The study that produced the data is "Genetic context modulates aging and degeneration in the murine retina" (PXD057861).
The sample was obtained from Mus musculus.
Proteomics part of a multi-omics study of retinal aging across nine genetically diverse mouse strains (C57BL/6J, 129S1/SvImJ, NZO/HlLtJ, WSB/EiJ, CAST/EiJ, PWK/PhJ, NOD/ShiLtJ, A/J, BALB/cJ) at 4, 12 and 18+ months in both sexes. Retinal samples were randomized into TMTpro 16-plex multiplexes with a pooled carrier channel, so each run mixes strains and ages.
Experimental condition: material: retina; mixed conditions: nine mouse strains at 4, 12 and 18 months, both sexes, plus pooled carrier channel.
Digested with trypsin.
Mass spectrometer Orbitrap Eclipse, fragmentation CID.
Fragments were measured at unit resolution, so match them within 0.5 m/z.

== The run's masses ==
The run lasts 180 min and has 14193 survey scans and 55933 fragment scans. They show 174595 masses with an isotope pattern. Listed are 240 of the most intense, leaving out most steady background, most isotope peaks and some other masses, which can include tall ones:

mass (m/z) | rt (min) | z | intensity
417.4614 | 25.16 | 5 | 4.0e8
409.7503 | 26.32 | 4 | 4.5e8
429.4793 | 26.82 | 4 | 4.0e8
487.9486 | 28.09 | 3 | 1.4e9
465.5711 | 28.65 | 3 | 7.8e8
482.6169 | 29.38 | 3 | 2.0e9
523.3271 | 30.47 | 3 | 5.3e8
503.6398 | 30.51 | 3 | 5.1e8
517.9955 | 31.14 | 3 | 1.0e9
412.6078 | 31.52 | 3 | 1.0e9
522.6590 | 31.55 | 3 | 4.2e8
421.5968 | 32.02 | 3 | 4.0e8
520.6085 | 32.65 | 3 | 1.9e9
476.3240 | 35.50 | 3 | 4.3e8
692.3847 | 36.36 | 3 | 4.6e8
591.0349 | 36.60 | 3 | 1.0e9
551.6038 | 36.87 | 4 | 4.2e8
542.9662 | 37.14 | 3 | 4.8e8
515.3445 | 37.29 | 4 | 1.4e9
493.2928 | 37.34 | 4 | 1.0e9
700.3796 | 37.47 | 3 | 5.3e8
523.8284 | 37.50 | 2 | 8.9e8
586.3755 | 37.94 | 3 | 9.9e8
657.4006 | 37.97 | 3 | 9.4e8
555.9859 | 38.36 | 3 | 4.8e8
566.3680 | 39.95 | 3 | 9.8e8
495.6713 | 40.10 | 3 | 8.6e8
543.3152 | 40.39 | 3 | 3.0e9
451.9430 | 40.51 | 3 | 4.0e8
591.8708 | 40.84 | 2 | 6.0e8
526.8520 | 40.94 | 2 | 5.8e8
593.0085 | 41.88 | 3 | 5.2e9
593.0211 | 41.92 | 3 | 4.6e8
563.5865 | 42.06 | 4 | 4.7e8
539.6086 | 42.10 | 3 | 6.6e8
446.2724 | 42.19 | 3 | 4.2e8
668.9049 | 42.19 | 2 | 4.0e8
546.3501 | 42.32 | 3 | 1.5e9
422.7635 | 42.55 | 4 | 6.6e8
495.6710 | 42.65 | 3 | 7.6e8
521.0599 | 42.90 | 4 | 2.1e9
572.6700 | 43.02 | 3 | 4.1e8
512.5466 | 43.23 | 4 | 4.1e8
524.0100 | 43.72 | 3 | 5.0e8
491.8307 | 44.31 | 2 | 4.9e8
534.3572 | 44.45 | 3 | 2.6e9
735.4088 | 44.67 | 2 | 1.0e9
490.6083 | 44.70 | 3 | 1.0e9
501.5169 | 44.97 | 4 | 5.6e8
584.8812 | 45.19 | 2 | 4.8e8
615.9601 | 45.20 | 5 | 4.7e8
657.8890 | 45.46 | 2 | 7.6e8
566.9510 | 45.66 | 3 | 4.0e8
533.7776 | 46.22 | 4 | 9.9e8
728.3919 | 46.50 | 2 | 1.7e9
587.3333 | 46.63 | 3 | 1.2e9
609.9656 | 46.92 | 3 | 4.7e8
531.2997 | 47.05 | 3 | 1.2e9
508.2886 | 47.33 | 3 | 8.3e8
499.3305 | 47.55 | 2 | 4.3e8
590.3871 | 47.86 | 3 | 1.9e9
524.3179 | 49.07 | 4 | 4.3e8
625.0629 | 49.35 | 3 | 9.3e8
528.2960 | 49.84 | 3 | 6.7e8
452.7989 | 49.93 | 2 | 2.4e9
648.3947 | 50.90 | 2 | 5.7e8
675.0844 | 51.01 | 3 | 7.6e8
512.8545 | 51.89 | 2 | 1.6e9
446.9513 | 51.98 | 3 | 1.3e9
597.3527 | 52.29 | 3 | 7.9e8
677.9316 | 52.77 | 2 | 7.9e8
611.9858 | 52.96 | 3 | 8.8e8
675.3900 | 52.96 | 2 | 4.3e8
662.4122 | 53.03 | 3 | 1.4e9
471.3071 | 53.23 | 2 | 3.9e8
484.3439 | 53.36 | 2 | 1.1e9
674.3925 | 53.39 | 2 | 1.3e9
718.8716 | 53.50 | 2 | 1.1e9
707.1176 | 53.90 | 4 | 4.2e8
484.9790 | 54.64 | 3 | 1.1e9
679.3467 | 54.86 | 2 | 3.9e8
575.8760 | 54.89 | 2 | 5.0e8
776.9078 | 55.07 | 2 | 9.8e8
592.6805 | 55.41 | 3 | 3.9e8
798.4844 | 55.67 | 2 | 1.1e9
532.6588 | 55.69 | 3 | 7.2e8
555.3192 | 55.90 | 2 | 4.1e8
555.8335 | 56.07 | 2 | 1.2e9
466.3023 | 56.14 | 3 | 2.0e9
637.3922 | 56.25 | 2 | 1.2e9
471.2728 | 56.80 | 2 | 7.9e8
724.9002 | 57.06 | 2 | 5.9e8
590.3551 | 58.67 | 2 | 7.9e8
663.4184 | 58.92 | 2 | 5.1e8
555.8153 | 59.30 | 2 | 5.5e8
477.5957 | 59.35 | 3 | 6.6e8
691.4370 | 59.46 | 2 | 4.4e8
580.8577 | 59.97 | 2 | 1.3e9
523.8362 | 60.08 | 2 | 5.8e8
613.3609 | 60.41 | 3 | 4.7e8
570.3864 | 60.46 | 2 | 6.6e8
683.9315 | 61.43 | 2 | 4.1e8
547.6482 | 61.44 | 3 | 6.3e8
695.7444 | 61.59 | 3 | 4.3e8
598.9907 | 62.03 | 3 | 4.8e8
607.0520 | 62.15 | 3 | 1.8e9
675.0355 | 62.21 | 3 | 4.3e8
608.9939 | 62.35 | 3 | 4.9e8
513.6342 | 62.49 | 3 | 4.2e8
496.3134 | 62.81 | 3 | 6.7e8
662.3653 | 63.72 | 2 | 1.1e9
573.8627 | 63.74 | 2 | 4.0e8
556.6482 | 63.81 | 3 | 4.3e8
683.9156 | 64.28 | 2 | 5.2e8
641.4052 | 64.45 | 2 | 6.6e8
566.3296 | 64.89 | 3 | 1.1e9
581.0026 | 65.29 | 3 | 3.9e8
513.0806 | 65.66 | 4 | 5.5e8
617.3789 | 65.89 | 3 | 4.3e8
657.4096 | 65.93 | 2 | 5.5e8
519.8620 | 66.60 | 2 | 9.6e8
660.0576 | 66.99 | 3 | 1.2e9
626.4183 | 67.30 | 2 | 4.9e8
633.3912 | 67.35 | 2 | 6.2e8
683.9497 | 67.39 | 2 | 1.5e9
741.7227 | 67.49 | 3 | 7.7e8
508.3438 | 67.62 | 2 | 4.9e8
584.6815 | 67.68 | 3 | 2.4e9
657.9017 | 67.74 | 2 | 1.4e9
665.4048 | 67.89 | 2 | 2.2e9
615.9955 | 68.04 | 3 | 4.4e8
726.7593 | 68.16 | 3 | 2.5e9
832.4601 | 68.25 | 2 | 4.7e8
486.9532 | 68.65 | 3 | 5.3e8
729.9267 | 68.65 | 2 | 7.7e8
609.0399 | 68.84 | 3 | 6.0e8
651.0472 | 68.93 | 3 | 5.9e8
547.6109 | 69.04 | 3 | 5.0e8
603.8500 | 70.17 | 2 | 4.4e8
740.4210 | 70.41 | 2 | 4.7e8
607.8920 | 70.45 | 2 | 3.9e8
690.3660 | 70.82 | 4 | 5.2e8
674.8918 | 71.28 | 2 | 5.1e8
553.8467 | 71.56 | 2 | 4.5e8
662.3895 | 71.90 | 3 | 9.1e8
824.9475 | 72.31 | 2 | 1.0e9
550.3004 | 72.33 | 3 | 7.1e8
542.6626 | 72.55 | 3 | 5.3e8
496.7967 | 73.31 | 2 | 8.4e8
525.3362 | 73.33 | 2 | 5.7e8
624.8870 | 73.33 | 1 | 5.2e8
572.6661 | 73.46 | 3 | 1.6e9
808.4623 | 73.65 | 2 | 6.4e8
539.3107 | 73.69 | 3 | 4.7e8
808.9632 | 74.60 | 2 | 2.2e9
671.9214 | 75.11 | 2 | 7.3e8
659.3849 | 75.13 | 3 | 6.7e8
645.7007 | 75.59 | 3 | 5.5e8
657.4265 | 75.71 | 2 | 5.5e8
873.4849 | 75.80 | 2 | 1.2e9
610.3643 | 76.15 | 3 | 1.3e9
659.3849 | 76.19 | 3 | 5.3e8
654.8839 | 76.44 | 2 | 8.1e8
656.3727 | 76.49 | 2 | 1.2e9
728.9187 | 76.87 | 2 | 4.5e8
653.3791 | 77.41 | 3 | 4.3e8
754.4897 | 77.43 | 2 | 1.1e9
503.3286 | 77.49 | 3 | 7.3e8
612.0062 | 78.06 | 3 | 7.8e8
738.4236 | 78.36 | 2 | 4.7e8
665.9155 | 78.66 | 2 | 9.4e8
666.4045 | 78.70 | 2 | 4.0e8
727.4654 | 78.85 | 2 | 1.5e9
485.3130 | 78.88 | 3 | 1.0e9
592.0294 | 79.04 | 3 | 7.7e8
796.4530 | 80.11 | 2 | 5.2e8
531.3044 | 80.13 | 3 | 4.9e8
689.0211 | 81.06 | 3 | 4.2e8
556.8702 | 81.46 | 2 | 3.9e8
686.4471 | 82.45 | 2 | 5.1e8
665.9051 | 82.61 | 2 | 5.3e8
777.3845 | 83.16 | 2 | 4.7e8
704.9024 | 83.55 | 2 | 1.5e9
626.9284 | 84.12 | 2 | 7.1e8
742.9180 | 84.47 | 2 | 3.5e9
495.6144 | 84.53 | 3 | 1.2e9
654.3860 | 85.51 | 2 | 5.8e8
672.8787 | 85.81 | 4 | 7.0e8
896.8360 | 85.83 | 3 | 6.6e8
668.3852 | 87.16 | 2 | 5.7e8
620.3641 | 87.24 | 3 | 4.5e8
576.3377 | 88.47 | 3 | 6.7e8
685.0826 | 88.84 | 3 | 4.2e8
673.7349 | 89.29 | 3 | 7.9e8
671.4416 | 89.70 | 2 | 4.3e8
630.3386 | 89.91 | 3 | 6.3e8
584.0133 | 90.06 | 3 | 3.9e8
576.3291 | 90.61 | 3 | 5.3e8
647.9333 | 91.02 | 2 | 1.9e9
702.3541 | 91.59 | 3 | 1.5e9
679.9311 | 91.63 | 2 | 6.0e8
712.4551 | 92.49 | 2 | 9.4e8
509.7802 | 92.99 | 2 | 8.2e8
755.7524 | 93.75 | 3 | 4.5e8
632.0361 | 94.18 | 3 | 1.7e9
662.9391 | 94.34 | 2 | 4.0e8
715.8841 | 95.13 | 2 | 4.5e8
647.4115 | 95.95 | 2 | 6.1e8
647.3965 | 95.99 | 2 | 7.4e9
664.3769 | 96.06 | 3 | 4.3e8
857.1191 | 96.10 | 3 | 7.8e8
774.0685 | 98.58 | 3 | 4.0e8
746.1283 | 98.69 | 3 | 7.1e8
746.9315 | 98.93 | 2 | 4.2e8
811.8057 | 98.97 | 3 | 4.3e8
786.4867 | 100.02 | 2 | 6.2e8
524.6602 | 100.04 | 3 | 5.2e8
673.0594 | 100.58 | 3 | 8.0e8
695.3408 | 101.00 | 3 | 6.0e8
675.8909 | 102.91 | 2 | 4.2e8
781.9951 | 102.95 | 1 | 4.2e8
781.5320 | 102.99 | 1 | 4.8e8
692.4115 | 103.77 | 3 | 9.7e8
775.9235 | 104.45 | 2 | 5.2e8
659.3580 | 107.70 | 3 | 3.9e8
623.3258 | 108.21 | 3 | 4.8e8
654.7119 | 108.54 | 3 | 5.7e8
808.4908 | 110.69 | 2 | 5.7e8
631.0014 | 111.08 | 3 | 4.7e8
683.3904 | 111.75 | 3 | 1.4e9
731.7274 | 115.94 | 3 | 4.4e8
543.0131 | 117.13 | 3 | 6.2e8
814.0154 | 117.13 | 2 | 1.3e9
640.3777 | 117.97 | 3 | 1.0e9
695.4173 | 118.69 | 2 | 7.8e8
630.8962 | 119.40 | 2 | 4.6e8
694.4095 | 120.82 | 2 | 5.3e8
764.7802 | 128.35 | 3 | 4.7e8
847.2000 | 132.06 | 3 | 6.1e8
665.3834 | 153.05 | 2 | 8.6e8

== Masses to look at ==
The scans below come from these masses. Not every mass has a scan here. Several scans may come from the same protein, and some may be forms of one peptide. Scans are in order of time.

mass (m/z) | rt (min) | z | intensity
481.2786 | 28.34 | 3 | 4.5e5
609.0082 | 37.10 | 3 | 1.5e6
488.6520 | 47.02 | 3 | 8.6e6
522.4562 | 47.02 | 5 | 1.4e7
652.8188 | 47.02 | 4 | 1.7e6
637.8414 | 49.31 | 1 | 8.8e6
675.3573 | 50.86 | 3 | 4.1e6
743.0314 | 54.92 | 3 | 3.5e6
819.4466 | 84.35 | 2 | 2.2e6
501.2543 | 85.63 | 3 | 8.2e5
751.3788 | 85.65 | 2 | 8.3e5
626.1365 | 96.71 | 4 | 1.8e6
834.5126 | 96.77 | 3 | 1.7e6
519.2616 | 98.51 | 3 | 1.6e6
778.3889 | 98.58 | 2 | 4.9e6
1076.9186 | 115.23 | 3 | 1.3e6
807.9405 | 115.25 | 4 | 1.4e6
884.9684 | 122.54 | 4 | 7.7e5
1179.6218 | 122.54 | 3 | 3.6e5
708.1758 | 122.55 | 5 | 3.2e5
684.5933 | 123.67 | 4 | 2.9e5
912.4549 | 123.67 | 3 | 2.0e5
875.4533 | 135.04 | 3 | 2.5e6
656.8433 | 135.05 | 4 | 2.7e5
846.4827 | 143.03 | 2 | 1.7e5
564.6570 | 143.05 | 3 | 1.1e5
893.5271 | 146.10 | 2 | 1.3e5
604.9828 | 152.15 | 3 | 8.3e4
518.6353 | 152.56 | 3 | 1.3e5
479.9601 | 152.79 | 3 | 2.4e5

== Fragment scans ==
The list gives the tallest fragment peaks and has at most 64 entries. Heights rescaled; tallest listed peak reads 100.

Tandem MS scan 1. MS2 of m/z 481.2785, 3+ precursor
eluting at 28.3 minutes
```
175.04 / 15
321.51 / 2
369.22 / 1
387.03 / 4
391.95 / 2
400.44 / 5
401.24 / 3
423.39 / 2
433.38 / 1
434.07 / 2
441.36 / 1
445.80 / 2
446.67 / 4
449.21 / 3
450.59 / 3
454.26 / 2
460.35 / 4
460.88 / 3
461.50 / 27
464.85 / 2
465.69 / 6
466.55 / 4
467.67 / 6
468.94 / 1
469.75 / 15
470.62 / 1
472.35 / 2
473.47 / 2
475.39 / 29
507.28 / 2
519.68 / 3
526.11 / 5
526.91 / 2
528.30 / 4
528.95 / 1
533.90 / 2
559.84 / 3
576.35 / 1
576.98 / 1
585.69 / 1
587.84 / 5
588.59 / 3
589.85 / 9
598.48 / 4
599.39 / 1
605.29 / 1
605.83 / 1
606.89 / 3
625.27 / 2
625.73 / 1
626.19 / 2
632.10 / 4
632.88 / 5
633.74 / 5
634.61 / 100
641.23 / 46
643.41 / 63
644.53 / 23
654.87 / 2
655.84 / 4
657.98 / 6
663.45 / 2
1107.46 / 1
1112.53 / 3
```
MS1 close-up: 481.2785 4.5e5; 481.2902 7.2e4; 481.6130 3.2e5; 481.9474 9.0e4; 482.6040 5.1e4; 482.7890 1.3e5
Call: [TMTpro]-SIASHVRPDR
Estimated confidence: very strong
Could also be: -
Source protein: ATP-dependent RNA helicase DDX42 (Ddx42, Q810A7)
Ions assigned: {"175.04": "y1", "387.03": "y3", "469.75": "y8(2+)", "663.45": "b4", "528.30": "b7(2+)", "634.61": "b9(2+)", "475.39": "parent-H2O(3+)"}

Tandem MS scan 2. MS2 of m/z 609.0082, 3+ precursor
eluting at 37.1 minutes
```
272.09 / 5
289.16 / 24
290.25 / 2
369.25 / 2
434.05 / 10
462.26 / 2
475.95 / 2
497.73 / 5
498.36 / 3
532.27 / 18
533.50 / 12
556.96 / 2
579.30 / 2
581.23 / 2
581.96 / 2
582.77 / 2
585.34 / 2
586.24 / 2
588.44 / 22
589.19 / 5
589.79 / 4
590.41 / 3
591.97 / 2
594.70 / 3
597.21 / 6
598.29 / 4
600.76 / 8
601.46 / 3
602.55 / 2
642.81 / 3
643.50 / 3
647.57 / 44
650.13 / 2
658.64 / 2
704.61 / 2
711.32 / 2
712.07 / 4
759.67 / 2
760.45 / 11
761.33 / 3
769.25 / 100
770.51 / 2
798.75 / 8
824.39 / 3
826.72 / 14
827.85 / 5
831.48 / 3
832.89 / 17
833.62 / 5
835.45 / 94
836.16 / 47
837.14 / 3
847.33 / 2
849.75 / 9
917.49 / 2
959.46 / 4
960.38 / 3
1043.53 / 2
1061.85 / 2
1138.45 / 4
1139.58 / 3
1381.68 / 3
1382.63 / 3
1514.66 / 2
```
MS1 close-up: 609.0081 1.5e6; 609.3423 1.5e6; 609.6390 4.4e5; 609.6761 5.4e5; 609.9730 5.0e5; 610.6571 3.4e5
Call: [TMTpro]-K[TMTpro]EGAALDQDNR
Estimated confidence: very strong
Could also be: -
Source protein: Microtubule-associated protein 1A (Map1a, Q9QYR6)
Ions assigned: {"289.16": "y2", "532.27": "y4", "831.48": "y7", "959.46": "y9", "369.25": "b1(2+)", "434.05": "b2(2+)", "647.57": "b7(2+)", "769.25": "b9(2+)", "272.09": "y2-NH3", "960.38": "y9+i"}

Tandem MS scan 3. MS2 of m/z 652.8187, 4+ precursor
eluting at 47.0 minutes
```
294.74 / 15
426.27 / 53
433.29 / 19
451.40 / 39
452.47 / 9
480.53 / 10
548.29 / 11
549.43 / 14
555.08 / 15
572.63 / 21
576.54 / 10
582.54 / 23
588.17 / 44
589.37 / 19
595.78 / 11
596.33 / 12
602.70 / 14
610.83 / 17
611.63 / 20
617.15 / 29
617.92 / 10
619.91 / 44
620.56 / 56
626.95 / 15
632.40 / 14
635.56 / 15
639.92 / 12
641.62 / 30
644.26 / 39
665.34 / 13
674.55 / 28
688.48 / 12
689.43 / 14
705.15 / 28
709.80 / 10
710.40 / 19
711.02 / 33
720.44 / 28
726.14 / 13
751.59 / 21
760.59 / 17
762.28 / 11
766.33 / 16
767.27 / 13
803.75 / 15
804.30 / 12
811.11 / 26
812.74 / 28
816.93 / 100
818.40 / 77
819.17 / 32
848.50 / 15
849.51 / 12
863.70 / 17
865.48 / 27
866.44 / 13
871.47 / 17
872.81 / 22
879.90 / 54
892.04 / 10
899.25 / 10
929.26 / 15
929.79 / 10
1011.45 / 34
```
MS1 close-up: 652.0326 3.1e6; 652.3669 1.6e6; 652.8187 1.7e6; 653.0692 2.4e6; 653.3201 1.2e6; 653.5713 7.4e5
Call: [TMTpro]-C[Carbamidomethyl]RDDSFFGETSHNYHK[TMTpro]
Estimated confidence: very strong
Could also be: -
Source protein: Matrin-3 (Matr3, Q8K310)
Ions assigned: {"451.40": "y1", "588.17": "y2", "865.48": "y4", "879.90": "y12(2+)", "426.27": "b4(2+)", "760.59": "b10(2+)", "848.50": "y4-NH3", "433.29": "y1-H2O or y4(2+)", "751.59": "y3 or b10-H2O(2+)", "452.47": "y1+i", "589.37": "y2+i", "866.44": "y4+i"}

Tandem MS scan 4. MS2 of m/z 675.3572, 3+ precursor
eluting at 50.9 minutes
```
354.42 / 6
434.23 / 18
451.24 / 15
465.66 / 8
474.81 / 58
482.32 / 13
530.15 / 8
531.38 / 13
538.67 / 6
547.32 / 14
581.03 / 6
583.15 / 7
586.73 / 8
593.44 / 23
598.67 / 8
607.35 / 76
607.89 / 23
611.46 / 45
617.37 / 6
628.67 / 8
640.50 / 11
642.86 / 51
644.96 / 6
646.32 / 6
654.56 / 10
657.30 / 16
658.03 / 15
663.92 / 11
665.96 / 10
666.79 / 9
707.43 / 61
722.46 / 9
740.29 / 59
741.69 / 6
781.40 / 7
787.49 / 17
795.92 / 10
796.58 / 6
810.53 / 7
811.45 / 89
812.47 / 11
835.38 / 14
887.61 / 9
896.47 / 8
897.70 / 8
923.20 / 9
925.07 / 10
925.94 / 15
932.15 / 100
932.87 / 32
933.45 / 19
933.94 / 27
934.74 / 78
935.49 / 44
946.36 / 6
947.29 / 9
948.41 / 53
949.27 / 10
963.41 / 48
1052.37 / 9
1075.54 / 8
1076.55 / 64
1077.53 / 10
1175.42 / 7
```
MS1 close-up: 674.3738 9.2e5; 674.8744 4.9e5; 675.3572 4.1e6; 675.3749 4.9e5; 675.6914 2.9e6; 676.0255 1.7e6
Call: [TMTpro]-ELC[Carbamidomethyl]QQIHAEC[Carbamidomethyl]K[TMTpro]
Estimated confidence: very strong
Could also be: -
Source protein: ATP-dependent RNA helicase DDX42 (Ddx42, Q810A7)
Ions assigned: {"451.24": "y1", "611.46": "y2", "740.29": "y3", "811.45": "y4", "948.41": "y5", "474.81": "y5(2+)", "531.38": "y6(2+)", "795.92": "y10(2+)", "434.23": "b1", "547.32": "b2", "835.38": "b4", "963.41": "b5", "482.32": "b5(2+)", "1076.55": "b6", "538.67": "b6(2+)", "607.35": "b7(2+)", "642.86": "b8(2+)", "787.49": "b10(2+)", "946.36": "b5-NH3", "707.43": "b9(2+) or b3", "812.47": "y4+i", "949.27": "y5+i", "1077.53": "b6+i"}

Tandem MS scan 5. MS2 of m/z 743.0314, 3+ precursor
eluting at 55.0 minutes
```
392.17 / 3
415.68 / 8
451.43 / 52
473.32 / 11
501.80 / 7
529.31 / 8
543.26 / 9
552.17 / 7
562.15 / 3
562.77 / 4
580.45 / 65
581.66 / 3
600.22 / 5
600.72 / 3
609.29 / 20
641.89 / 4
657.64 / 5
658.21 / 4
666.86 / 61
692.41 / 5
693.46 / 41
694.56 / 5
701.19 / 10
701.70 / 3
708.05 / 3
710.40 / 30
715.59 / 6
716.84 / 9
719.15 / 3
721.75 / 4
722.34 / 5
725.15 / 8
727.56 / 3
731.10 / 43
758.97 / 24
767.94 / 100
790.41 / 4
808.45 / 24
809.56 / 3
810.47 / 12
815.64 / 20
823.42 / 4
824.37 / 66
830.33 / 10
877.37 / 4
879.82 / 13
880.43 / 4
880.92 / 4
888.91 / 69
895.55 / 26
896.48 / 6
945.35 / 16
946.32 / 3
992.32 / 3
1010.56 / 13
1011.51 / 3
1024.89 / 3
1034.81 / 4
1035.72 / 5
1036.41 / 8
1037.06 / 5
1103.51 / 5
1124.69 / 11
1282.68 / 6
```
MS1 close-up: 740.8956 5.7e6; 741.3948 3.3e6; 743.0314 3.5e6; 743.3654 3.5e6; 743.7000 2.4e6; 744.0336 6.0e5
Call: [TMTpro]-SHWDDGTNDSDLEK[TMTpro]
Estimated confidence: very strong
Could also be: -
Source protein: Microtubule-associated protein 1A (Map1a, Q9QYR6)
Ions assigned: {"451.43": "y1", "580.45": "y2", "693.46": "y3", "808.45": "y4", "895.55": "y5", "1010.56": "y6", "1124.69": "y7", "562.77": "y7(2+)", "1282.68": "y9", "641.89": "y9(2+)", "392.17": "b1", "529.31": "b2", "715.59": "b3", "830.33": "b4", "415.68": "b4(2+)", "945.35": "b5", "473.32": "b5(2+)", "501.80": "b6(2+)", "1103.51": "b7", "609.29": "b8(2+)", "666.86": "b9(2+)", "710.40": "b10(2+)", "767.94": "b11(2+)", "824.37": "b12(2+)", "888.91": "b13(2+)", "790.41": "y4-H2O", "543.26": "b7-H2O(2+)", "701.19": "b10-H2O(2+)", "758.97": "b11-H2O(2+)", "815.64": "b12-H2O(2+)", "879.82": "b13-H2O(2+)", "694.56": "y3+i", "809.56": "y4+i", "896.48": "y5+i", "946.32": "b5+i", "1011.51": "y6+i"}

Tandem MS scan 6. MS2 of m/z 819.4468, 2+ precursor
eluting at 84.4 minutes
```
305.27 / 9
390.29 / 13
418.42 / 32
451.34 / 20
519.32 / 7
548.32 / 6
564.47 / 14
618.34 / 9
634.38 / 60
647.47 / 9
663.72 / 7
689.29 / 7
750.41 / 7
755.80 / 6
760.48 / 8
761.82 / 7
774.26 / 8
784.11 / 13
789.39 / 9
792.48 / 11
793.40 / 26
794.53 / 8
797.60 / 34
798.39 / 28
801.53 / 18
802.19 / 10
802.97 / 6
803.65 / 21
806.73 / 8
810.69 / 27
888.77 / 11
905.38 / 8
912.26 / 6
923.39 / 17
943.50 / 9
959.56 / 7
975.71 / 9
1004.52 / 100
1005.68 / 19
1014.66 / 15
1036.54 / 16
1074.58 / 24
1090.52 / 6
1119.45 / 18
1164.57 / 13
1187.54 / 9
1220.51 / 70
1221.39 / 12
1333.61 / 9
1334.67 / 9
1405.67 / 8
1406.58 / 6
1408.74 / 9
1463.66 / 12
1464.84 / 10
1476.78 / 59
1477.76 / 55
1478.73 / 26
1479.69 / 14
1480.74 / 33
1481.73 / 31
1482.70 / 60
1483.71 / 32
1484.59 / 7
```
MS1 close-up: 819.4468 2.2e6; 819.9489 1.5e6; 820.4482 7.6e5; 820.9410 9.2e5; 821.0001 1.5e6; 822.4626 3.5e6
Call: [TMTpro]-ITDGTMLQAVER
Estimated confidence: very strong
Could also be: -
Source protein: Coatomer subunit gamma-2 (Copg2, Q9QXK3)
Ions assigned: {"1004.52": "y9", "1119.45": "y10", "1220.51": "y11", "418.42": "b1", "519.32": "b2", "634.38": "b3", "792.48": "b5", "923.39": "b6", "1036.54": "b7", "1164.57": "b8", "1334.67": "b10", "1463.66": "b11", "774.26": "b5-H2O", "905.38": "b6-H2O", "390.29": "a1", "810.69": "parent-H2O(2+)", "1005.68": "y9+i", "1221.39": "y11+i", "1464.84": "b11+i"}

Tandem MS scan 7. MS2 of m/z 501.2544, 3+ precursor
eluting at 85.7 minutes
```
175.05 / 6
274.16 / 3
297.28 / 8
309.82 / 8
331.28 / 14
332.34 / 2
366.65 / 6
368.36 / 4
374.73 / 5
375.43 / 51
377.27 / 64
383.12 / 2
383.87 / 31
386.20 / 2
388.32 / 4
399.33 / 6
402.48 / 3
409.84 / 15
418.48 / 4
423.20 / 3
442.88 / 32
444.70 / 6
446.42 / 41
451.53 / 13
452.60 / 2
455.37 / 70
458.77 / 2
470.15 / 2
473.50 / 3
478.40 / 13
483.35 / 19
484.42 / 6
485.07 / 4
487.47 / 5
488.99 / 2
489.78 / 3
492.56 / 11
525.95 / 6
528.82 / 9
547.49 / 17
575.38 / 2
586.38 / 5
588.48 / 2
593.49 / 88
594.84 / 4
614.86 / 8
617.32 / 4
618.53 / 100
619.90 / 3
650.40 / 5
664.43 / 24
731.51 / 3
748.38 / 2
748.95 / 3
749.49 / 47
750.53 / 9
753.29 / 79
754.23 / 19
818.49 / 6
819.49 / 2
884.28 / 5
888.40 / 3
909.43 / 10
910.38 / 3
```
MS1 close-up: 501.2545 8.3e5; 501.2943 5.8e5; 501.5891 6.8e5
Call: [TMTpro]-LEAMC[Carbamidomethyl]FDGVR
Estimated confidence: very strong
Could also be: -
Source protein: Eukaryotic translation initiation factor 1A (Eif1a, Q60872)
Ions assigned: {"331.28": "y3", "446.42": "y4", "593.49": "y5", "297.28": "y5(2+)", "753.29": "y6", "377.27": "y6(2+)", "442.88": "y7(2+)", "478.40": "y8(2+)", "418.48": "b1", "547.49": "b2", "618.53": "b3", "749.49": "b4", "375.43": "b4(2+)", "909.43": "b5", "455.37": "b5(2+)", "528.82": "b6(2+)", "586.38": "b7(2+)", "614.86": "b8(2+)", "664.43": "b9(2+)", "731.51": "b4-H2O", "750.53": "b4+i", "754.23": "y6+i", "910.38": "b5+i"}

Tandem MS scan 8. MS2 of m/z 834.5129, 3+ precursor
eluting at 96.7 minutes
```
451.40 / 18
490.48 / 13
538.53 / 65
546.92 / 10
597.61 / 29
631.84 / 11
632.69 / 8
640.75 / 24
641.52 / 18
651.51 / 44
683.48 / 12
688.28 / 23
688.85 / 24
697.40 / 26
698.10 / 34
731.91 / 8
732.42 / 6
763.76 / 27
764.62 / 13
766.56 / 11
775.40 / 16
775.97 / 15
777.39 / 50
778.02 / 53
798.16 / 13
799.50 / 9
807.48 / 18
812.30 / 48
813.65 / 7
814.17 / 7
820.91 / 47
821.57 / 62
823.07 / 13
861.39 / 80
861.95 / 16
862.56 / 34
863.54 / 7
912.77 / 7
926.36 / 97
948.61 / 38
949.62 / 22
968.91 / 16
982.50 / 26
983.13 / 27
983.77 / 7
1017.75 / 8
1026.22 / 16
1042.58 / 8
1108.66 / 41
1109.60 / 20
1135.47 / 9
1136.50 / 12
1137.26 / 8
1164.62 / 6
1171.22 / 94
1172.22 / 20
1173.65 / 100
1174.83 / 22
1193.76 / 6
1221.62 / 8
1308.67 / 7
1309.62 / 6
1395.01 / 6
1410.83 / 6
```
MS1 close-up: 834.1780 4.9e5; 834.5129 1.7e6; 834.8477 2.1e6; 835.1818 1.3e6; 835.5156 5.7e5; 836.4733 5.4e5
Call: [TMTpro]-IK[TMTpro]ELTSIC[Carbamidomethyl]SPIISK[TMTpro]
Estimated confidence: very strong
Could also be: -
Source protein: Heat shock 70 kDa protein 4 (Hspa4, Q61316)
Ions assigned: {"451.40": "y1", "538.53": "y2", "651.51": "y3", "861.39": "y5", "948.61": "y6", "1108.66": "y7", "1221.62": "y8", "1308.67": "y9", "1042.58": "y13(2+)", "490.48": "b3(2+)", "546.92": "b4(2+)", "1193.76": "b5", "597.61": "b5(2+)", "697.40": "b7(2+)", "777.39": "b8(2+)", "820.91": "b9(2+)", "926.36": "b11(2+)", "982.50": "b12(2+)", "1026.22": "b13(2+)", "949.62": "y6+i", "1109.60": "y7+i", "1309.62": "y9+i"}

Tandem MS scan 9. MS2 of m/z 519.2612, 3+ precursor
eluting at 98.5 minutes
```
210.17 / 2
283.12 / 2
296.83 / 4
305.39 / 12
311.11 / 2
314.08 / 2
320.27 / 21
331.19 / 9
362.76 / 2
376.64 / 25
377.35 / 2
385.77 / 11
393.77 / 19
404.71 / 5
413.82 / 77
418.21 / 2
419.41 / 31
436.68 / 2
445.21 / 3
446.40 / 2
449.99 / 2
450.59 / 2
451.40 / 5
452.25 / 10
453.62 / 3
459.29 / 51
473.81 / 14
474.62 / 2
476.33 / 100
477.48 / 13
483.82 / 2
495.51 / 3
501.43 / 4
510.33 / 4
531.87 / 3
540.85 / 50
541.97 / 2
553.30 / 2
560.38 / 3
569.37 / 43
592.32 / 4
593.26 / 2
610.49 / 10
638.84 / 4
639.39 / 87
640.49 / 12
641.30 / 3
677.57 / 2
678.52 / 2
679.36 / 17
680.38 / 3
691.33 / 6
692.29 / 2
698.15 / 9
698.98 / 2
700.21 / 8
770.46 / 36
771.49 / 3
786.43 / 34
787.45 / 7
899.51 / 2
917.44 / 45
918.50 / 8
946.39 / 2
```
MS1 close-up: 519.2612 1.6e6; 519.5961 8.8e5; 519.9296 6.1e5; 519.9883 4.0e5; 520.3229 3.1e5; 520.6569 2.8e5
Call: [TMTpro]-FASC[Carbamidomethyl]FYGPFR
Estimated confidence: very strong
Could also be: -
Source protein: Delta-aminolevulinic acid dehydratase (Alad, P10518)
Ions assigned: {"419.41": "y3", "210.17": "y3(2+)", "476.33": "y4", "639.39": "y5", "320.27": "y5(2+)", "786.43": "y6", "393.77": "y6(2+)", "946.39": "y7", "473.81": "y7(2+)", "452.25": "b1", "610.49": "b3", "770.46": "b4", "917.44": "b5", "459.29": "b5(2+)", "540.85": "b6(2+)", "569.37": "b7(2+)", "592.32": "b3-H2O", "531.87": "b6-H2O(2+)", "560.38": "b7-H2O(2+)", "477.48": "y4+i", "640.49": "y5+i", "771.49": "b4+i", "787.45": "y6+i", "918.50": "b5+i"}

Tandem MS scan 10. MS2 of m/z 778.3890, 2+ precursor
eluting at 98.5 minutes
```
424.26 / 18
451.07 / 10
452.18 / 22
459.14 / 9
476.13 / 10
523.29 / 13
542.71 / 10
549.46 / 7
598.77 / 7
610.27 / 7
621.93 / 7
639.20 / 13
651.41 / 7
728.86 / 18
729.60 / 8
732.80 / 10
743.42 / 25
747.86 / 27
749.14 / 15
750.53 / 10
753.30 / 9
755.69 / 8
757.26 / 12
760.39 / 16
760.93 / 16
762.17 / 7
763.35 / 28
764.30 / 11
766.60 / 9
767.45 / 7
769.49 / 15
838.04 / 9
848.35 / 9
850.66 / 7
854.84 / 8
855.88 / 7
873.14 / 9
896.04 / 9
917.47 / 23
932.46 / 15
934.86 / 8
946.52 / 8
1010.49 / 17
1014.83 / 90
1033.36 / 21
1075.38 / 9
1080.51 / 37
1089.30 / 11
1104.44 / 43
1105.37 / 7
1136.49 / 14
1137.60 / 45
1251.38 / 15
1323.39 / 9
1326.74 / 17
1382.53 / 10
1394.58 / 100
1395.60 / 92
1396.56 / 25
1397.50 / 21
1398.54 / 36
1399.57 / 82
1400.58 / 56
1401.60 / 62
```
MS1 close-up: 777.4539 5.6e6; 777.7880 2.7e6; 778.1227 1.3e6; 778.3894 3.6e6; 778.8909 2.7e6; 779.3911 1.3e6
Same neutral mass as scan 9, in a different charge state and at about the same time. The peaks in common include that scan's b1, b3, b5, y4, y5 and y7.
Call: [TMTpro]-FASC[Carbamidomethyl]FYGPFR
Estimated confidence: very strong
Could also be: -
Source protein: Delta-aminolevulinic acid dehydratase (Alad, P10518)
Ions assigned: {"476.13": "y4", "639.20": "y5", "946.52": "y7", "1033.36": "y8", "1104.44": "y9", "452.18": "b1", "523.29": "b2", "610.27": "b3", "917.47": "b5", "1080.51": "b6", "1137.60": "b7", "459.14": "y4-NH3", "424.26": "a1", "769.49": "parent-H2O(2+)", "1105.37": "y9+i"}

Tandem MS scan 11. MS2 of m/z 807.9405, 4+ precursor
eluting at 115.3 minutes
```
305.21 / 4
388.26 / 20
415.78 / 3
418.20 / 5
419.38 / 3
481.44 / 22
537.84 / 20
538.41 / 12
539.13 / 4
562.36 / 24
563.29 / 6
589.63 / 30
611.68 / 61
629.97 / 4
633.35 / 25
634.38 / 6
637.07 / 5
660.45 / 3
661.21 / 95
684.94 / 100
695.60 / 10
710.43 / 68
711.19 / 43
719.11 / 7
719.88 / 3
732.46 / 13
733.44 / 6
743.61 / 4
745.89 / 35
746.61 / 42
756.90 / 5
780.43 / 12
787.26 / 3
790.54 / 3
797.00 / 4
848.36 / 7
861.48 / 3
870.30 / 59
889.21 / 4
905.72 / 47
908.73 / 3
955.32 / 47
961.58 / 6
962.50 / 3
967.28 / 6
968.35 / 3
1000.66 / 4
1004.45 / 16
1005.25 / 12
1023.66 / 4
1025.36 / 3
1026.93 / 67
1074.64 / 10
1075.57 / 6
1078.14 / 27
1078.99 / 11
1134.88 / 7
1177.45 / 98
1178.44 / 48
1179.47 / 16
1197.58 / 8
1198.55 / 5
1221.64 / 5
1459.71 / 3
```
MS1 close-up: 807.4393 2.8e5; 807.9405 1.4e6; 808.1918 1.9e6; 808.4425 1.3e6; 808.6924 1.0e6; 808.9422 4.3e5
Call: [TMTpro]-LTNTNLLFVVAEK[TMTpro]PLC[Carbamidomethyl]SQC[Carbamidomethyl]EAGR
Estimated confidence: very strong
Could also be: -
Source protein: Voltage-dependent calcium channel subunit alpha-2/delta-2 (Cacna2d2, Q6PHS9)
Ions assigned: {"967.28": "y8", "1177.45": "y10", "589.63": "y10(2+)", "870.30": "y12(2+)", "905.72": "y13(2+)", "955.32": "y14(2+)", "1004.45": "y15(2+)", "1078.14": "y16(2+)", "1134.88": "y17(2+)", "756.90": "y17(3+)", "418.20": "b1", "633.35": "b3", "848.36": "b5", "961.58": "b6", "481.44": "b6(2+)", "1074.64": "b7", "1221.64": "b8", "710.43": "b10(2+)", "745.89": "b11(2+)", "1026.93": "b13(2+)", "634.38": "b3+i", "962.50": "b6+i", "968.35": "y8+i", "1075.57": "b7+i", "1178.44": "y10+i"}

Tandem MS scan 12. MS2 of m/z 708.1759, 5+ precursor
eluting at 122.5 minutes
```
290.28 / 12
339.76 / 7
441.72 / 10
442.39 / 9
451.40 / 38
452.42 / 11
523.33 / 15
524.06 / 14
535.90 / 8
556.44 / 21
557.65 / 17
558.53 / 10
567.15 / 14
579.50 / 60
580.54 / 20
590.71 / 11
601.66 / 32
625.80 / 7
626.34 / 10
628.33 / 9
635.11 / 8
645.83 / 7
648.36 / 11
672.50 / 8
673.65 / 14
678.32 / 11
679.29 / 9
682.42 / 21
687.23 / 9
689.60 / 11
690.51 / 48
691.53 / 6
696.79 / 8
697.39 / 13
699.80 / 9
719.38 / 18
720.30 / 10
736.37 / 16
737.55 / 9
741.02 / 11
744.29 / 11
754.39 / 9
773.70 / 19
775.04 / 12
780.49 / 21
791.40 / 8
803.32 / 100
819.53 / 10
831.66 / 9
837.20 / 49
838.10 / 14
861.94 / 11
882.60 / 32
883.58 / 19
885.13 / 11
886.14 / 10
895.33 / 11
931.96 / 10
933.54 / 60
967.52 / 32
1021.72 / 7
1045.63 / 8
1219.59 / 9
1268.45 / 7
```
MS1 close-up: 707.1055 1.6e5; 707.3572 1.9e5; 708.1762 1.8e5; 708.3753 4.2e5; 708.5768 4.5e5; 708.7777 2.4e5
Call: [TMTpro]-TLEAYYSSPQDLPYPDPAIAQFSVQK[TMTpro]
Estimated confidence: strong
Could also be: -
Source protein: Heat shock 70 kDa protein 4 (Hspa4, Q61316)
Ions assigned: {"451.40": "y1", "579.50": "y2", "290.28": "y2(2+)", "339.76": "y3(2+)", "556.44": "y7(2+)", "803.32": "y12(2+)", "648.36": "b3", "719.38": "b4", "882.60": "b5", "1045.63": "b6", "1219.59": "b8", "837.20": "b12(2+)", "452.42": "y1+i", "580.54": "y2+i", "720.30": "b4+i", "883.58": "b5+i"}

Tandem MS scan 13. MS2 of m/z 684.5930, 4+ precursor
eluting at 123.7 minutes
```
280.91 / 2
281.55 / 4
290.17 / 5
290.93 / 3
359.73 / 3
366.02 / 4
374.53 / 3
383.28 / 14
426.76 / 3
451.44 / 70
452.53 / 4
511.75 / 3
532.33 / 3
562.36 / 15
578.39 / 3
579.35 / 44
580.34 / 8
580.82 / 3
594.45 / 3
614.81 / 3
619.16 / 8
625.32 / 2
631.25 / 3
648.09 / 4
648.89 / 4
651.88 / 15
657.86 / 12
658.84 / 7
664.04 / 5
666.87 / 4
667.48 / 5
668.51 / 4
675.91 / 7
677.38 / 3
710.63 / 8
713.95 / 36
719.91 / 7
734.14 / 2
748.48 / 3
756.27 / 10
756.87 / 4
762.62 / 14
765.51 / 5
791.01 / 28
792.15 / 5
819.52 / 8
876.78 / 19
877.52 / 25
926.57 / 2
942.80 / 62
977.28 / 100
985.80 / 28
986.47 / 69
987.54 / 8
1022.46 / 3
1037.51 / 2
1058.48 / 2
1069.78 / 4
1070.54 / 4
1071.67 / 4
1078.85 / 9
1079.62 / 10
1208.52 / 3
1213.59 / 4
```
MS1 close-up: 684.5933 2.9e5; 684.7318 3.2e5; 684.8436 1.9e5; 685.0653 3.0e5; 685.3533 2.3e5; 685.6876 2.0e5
Call: [TMTpro]-FFDDLHC[Carbamidomethyl]IDIGDMSWQK[TMTpro]
Estimated confidence: very strong
Could also be: -
Source protein: Rab9 effector protein with kelch motifs (Rabepk, Q8VCH5)
Ions assigned: {"451.44": "y1", "579.35": "y2", "765.51": "y3", "383.28": "y3(2+)", "1079.62": "b6", "791.01": "b10(2+)", "819.52": "b11(2+)", "876.78": "b12(2+)", "942.80": "b13(2+)", "985.80": "b14(2+)", "1078.85": "b15(2+)", "562.36": "y2-NH3", "756.27": "y16-H2O(3+)", "977.28": "b14-H2O(2+)", "580.34": "y2+i"}

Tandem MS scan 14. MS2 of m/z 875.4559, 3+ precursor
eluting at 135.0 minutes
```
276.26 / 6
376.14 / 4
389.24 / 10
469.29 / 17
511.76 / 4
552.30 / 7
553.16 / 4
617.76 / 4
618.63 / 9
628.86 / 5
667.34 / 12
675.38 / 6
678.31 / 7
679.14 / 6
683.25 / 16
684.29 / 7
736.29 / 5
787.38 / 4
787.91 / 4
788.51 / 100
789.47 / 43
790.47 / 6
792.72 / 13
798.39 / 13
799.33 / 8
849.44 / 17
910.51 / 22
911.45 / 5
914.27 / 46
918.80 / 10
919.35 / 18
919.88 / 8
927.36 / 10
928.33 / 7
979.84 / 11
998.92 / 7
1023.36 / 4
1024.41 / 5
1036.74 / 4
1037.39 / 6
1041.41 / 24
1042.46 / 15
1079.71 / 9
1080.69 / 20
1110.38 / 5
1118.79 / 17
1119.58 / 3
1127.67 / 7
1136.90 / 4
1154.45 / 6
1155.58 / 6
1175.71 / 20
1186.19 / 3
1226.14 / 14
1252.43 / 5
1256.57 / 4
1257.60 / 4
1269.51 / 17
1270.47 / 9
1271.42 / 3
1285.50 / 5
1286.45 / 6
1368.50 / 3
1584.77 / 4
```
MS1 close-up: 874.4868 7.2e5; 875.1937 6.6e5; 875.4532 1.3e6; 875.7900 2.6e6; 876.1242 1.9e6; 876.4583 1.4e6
Call: [TMTpro]-AELGIPLEEVDLNEMDYLTR
Estimated confidence: very strong
Could also be: -
Source protein: Isopentenyl-diphosphate Delta-isomerase 1 (Idi1, P58044)
Ions assigned: {"276.26": "y2", "389.24": "y3", "552.30": "y4", "667.34": "y5", "798.39": "y6", "927.36": "y7", "1041.41": "y8", "1154.45": "y9", "1269.51": "y10", "1368.50": "y11", "919.35": "y15(2+)", "376.14": "b1", "675.38": "b4", "788.51": "b5", "1127.67": "b8", "1256.57": "b9", "678.31": "b10(2+)", "792.72": "b12(2+)", "849.44": "b13(2+)", "914.27": "b14(2+)", "979.84": "b15(2+)", "1118.79": "b17(2+)", "1023.36": "y8-H2O", "1024.41": "y8-NH3", "789.47": "b5+i", "799.33": "y6+i", "928.33": "y7+i", "1042.46": "y8+i", "1270.47": "y10+i"}

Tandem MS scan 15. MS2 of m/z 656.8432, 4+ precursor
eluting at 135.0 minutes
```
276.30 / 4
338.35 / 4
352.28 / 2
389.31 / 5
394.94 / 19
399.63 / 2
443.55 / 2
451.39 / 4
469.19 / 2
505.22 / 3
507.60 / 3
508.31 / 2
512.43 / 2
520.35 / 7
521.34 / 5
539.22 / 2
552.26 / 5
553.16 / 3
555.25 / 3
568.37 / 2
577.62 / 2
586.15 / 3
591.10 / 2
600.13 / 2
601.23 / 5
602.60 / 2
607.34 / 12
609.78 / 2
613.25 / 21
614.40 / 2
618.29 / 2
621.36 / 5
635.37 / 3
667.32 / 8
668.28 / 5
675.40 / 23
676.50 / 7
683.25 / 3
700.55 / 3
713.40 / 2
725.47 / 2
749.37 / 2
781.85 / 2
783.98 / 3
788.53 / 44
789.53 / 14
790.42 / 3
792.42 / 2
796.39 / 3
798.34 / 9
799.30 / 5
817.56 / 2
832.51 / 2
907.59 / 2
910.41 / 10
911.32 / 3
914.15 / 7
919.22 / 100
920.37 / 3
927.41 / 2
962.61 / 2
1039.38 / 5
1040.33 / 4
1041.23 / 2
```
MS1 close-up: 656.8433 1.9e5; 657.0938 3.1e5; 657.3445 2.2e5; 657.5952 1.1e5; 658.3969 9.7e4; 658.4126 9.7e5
The same neutral mass as scan 14, in a different charge state and at about the same time. The peaks in common include that scan's b12(2+), y2, y3, y4, y5, y6, y7 and y15(2+).
Call: [TMTpro]-AELGIPLEEVDLNEMDYLTR
Estimated confidence: very strong
Could also be: -
Source protein: Isopentenyl-diphosphate Delta-isomerase 1 (Idi1, P58044)
Ions assigned: {"276.30": "y2", "389.31": "y3", "552.26": "y4", "667.32": "y5", "798.34": "y6", "927.41": "y7", "635.37": "y10(2+)", "749.37": "y12(2+)", "919.22": "y15(2+)", "505.22": "b2", "675.40": "b4", "788.53": "b5", "394.94": "b5(2+)", "792.42": "b12(2+)", "668.28": "y5+i", "676.50": "b4+i", "789.53": "b5+i", "799.30": "y6+i"}

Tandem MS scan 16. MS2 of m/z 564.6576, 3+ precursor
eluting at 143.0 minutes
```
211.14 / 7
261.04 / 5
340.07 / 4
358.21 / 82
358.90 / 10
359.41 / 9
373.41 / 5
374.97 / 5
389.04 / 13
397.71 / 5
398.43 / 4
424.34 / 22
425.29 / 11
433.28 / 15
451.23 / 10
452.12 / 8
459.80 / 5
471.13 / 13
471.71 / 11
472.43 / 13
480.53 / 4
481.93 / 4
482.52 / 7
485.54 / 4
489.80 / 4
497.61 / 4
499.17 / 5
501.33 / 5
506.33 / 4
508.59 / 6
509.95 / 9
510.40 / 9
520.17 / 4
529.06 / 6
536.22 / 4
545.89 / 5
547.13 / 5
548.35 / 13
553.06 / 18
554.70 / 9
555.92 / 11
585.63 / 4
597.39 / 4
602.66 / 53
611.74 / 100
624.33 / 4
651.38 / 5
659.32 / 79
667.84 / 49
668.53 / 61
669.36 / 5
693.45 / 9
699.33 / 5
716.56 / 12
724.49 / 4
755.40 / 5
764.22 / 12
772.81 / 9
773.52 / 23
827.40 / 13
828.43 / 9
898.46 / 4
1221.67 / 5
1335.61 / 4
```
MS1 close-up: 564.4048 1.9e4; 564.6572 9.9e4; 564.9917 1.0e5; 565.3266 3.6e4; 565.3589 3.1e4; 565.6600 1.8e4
Call: [TMTpro]-FLQTAENILPLE
Estimated confidence: strong
Could also be: -
Source protein: Glutamate-rich protein 5 (Erich5, Q8K0S2)
Ions assigned: {"261.04": "y2", "358.21": "y3", "471.13": "y4", "827.40": "y7", "898.46": "y8", "693.45": "b3", "433.28": "b5(2+)", "554.70": "b7(2+)", "1221.67": "b8", "611.74": "b8(2+)", "667.84": "b9(2+)", "716.56": "b10(2+)", "772.81": "b11(2+)", "545.89": "b7-H2O(2+)", "602.66": "b8-H2O(2+)", "659.32": "b9-H2O(2+)", "764.22": "b11-H2O(2+)", "424.34": "a1", "828.43": "y7+i"}

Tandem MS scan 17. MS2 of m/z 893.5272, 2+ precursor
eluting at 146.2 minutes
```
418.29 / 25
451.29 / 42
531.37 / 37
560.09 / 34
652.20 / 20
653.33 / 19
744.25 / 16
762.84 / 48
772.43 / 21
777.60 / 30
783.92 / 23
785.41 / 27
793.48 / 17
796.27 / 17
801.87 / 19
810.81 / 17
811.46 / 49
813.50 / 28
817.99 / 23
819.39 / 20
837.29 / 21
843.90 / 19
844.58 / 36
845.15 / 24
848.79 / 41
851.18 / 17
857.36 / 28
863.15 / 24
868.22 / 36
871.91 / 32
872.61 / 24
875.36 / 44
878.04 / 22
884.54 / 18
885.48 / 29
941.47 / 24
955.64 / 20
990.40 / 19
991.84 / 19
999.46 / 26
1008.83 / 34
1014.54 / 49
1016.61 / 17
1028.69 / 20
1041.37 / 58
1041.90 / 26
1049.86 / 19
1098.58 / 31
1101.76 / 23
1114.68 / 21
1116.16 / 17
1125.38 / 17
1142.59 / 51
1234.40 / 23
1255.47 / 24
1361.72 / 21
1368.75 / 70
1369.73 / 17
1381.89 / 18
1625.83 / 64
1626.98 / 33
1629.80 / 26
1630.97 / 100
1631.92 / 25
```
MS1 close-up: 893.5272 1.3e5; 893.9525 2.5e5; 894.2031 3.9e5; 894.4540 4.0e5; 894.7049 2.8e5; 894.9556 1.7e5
Call: [TMTpro]-LLLQELSLFYSR
Estimated confidence: very strong
Could also be: -
Source protein: MAGUK p55 subfamily member 4 (Mpp4, Q6P7F1)
Ions assigned: {"885.48": "y7", "1014.54": "y8", "1142.59": "y9", "1368.75": "y11", "418.29": "b1", "531.37": "b2", "1101.76": "b7", "1361.72": "b9", "772.43": "y6 or b4", "1369.73": "y11+i"}

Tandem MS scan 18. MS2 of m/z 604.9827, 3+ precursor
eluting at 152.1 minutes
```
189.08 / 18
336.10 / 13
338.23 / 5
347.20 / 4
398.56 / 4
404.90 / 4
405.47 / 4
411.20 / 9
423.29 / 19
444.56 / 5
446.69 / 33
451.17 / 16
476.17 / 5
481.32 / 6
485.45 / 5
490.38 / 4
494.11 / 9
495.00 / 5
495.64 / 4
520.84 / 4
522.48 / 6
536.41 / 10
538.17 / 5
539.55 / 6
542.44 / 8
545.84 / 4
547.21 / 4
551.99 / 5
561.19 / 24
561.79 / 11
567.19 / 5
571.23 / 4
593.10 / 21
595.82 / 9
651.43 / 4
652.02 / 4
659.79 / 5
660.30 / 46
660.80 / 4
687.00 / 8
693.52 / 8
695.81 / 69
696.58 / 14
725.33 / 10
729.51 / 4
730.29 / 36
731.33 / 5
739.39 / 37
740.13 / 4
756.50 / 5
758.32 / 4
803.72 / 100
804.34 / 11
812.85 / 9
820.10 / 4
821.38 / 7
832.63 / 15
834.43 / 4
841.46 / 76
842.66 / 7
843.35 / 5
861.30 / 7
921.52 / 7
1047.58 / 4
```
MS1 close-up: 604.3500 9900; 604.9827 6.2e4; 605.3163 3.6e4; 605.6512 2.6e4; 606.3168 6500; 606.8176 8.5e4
Call: [TMTpro]-GDTDQASNILASFGL
Estimated confidence: very strong
Could also be: -
Source protein: Matrin-3 (Matr3, Q8K310)
Ions assigned: {"189.08": "y2", "336.10": "y3", "423.29": "y4", "494.11": "y5", "834.43": "y8", "921.52": "y9", "821.38": "b5", "411.20": "b5(2+)", "446.69": "b6(2+)", "490.38": "b7(2+)", "547.21": "b8(2+)", "660.30": "b10(2+)", "695.81": "b11(2+)", "739.39": "b12(2+)", "812.85": "b13(2+)", "841.46": "b14(2+)", "476.17": "y5-H2O", "730.29": "b12-H2O(2+)", "803.72": "b13-H2O(2+)", "832.63": "b14-H2O(2+)"}

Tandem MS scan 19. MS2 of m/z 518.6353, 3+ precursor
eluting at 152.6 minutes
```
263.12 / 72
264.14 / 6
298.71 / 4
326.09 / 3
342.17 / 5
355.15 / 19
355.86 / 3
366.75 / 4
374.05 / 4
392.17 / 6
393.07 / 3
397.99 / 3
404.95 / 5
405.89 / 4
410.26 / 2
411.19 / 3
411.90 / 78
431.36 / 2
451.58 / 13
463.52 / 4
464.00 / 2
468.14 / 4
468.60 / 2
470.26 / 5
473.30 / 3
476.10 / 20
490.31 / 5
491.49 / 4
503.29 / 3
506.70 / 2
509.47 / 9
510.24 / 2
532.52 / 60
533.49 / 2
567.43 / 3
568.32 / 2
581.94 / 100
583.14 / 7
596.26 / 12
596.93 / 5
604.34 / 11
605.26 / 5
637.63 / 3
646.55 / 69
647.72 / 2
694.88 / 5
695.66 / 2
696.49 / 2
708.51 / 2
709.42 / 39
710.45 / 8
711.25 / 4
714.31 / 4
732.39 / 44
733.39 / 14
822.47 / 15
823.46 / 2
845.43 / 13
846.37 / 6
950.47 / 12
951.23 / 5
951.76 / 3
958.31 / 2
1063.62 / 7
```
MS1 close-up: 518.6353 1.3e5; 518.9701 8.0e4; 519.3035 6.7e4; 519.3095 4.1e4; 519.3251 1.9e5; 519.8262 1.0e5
Call: [TMTpro]-YQLLQLVEPF
Estimated confidence: very strong
Could also be: -
Source protein: Matrin-3 (Matr3, Q8K310)
Ions assigned: {"263.12": "y2", "392.17": "y3", "604.34": "y5", "732.39": "y6", "845.43": "y7", "596.26": "b2", "709.42": "b3", "355.15": "b3(2+)", "822.47": "b4", "411.90": "b4(2+)", "950.47": "b5", "476.10": "b5(2+)", "1063.62": "b6", "532.52": "b6(2+)", "581.94": "b7(2+)", "646.55": "b8(2+)", "694.88": "b9(2+)", "473.30": "y4-H2O", "605.26": "y5+i", "710.45": "b3+i", "733.39": "y6+i", "823.46": "b4+i", "846.37": "y7+i"}

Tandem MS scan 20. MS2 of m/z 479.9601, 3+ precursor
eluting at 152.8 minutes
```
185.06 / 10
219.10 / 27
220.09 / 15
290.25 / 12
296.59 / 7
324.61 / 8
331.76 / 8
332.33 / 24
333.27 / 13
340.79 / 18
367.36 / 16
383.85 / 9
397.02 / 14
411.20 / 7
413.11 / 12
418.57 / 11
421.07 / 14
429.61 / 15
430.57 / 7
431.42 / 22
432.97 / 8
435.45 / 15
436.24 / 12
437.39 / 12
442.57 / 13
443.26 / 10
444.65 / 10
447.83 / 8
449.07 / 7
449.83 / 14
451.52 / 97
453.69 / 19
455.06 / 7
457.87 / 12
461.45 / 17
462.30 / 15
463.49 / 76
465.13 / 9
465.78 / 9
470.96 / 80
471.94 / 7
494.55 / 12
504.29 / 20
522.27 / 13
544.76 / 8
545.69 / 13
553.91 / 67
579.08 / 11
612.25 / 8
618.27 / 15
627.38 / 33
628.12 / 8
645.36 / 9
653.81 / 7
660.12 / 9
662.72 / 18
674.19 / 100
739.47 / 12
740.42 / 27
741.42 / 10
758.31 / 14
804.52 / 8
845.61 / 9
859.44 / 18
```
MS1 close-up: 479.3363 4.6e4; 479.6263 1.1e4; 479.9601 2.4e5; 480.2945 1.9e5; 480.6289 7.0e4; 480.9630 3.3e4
Call: [Acetyl]-AAFVTLLTGAK[TMTpro]
Estimated confidence: very strong
Could also be: -
Source protein: aldose reductase (Akr1b10, Q8BIV6)
Ions assigned: {"451.52": "y1", "553.91": "y8(2+)", "627.38": "y9(2+)", "332.33": "b3", "431.42": "b4", "645.36": "b6", "494.55": "b10(2+)"}

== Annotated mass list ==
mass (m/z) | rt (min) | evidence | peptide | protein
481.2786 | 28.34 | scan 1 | [TMTpro]-SIASHVRPDR | Ddx42
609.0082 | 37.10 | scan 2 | [TMTpro]-K[TMTpro]EGAALDQDNR | Map1a
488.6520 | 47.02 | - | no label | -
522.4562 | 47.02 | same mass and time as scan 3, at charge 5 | [TMTpro]-C[Carbamidomethyl]RDDSFFGETSHNYHK[TMTpro] | Matr3
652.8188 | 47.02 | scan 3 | [TMTpro]-C[Carbamidomethyl]RDDSFFGETSHNYHK[TMTpro] | Matr3
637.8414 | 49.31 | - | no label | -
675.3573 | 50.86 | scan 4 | [TMTpro]-ELC[Carbamidomethyl]QQIHAEC[Carbamidomethyl]K[TMTpro] | Ddx42
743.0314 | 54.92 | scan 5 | [TMTpro]-SHWDDGTNDSDLEK[TMTpro] | Map1a
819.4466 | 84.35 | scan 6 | [TMTpro]-ITDGTMLQAVER | Copg2
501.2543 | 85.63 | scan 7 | [TMTpro]-LEAMC[Carbamidomethyl]FDGVR | Eif1a
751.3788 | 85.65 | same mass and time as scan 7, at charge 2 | [TMTpro]-LEAMC[Carbamidomethyl]FDGVR | Eif1a
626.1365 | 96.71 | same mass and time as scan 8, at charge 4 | [TMTpro]-IK[TMTpro]ELTSIC[Carbamidomethyl]SPIISK[TMTpro] | Hspa4
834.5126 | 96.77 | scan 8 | [TMTpro]-IK[TMTpro]ELTSIC[Carbamidomethyl]SPIISK[TMTpro] | Hspa4
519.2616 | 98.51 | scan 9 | [TMTpro]-FASC[Carbamidomethyl]FYGPFR | Alad
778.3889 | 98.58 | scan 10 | [TMTpro]-FASC[Carbamidomethyl]FYGPFR | Alad
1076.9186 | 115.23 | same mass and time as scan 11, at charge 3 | [TMTpro]-LTNTNLLFVVAEK[TMTpro]PLC[Carbamidomethyl]SQC[Carbamidomethyl]EAGR | Cacna2d2
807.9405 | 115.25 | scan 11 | [TMTpro]-LTNTNLLFVVAEK[TMTpro]PLC[Carbamidomethyl]SQC[Carbamidomethyl]EAGR | Cacna2d2
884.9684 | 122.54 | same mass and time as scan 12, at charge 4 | [TMTpro]-TLEAYYSSPQDLPYPDPAIAQFSVQK[TMTpro] | Hspa4
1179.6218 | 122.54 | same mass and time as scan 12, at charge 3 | [TMTpro]-TLEAYYSSPQDLPYPDPAIAQFSVQK[TMTpro] | Hspa4
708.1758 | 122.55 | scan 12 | [TMTpro]-TLEAYYSSPQDLPYPDPAIAQFSVQK[TMTpro] | Hspa4
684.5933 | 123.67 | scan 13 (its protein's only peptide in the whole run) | [TMTpro]-FFDDLHC[Carbamidomethyl]IDIGDMSWQK[TMTpro] | Rabepk (rests on one peptide)
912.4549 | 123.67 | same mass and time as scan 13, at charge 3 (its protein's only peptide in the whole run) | [TMTpro]-FFDDLHC[Carbamidomethyl]IDIGDMSWQK[TMTpro] | Rabepk (rests on one peptide)
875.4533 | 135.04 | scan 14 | [TMTpro]-AELGIPLEEVDLNEMDYLTR | Idi1
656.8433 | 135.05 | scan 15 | [TMTpro]-AELGIPLEEVDLNEMDYLTR | Idi1
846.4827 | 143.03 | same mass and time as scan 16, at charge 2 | [TMTpro]-FLQTAENILPLE | Erich5
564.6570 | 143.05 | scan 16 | [TMTpro]-FLQTAENILPLE | Erich5
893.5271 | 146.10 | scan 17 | [TMTpro]-LLLQELSLFYSR | Mpp4
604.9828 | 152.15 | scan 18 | [TMTpro]-GDTDQASNILASFGL | Matr3
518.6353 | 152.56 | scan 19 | [TMTpro]-YQLLQLVEPF | Matr3
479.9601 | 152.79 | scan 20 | [Acetyl]-AAFVTLLTGAK[TMTpro] | Akr1b10

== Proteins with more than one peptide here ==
- Scans 1 and 4: 2 peptides of ATP-dependent RNA helicase DDX42 (Ddx42, Q810A7). These scans cover residues 337-347 and 423-432 of its 929 residues.
- Scans 2 and 5: 2 peptides of Microtubule-associated protein 1A (Map1a, Q9QYR6). These scans cover residues 1532-1542 and 2073-2086 of its 2776 residues.
- Scans 3, 18 and 19: 3 peptides of Matrin-3 (Matr3, Q8K310). These scans cover residues 103-117, 230-245 and 413-422 of its 846 residues.
- Scans 8 and 12: 2 peptides of Heat shock 70 kDa protein 4 (Hspa4, Q61316). These scans cover residues 441-466 and 773-786 of its 841 residues.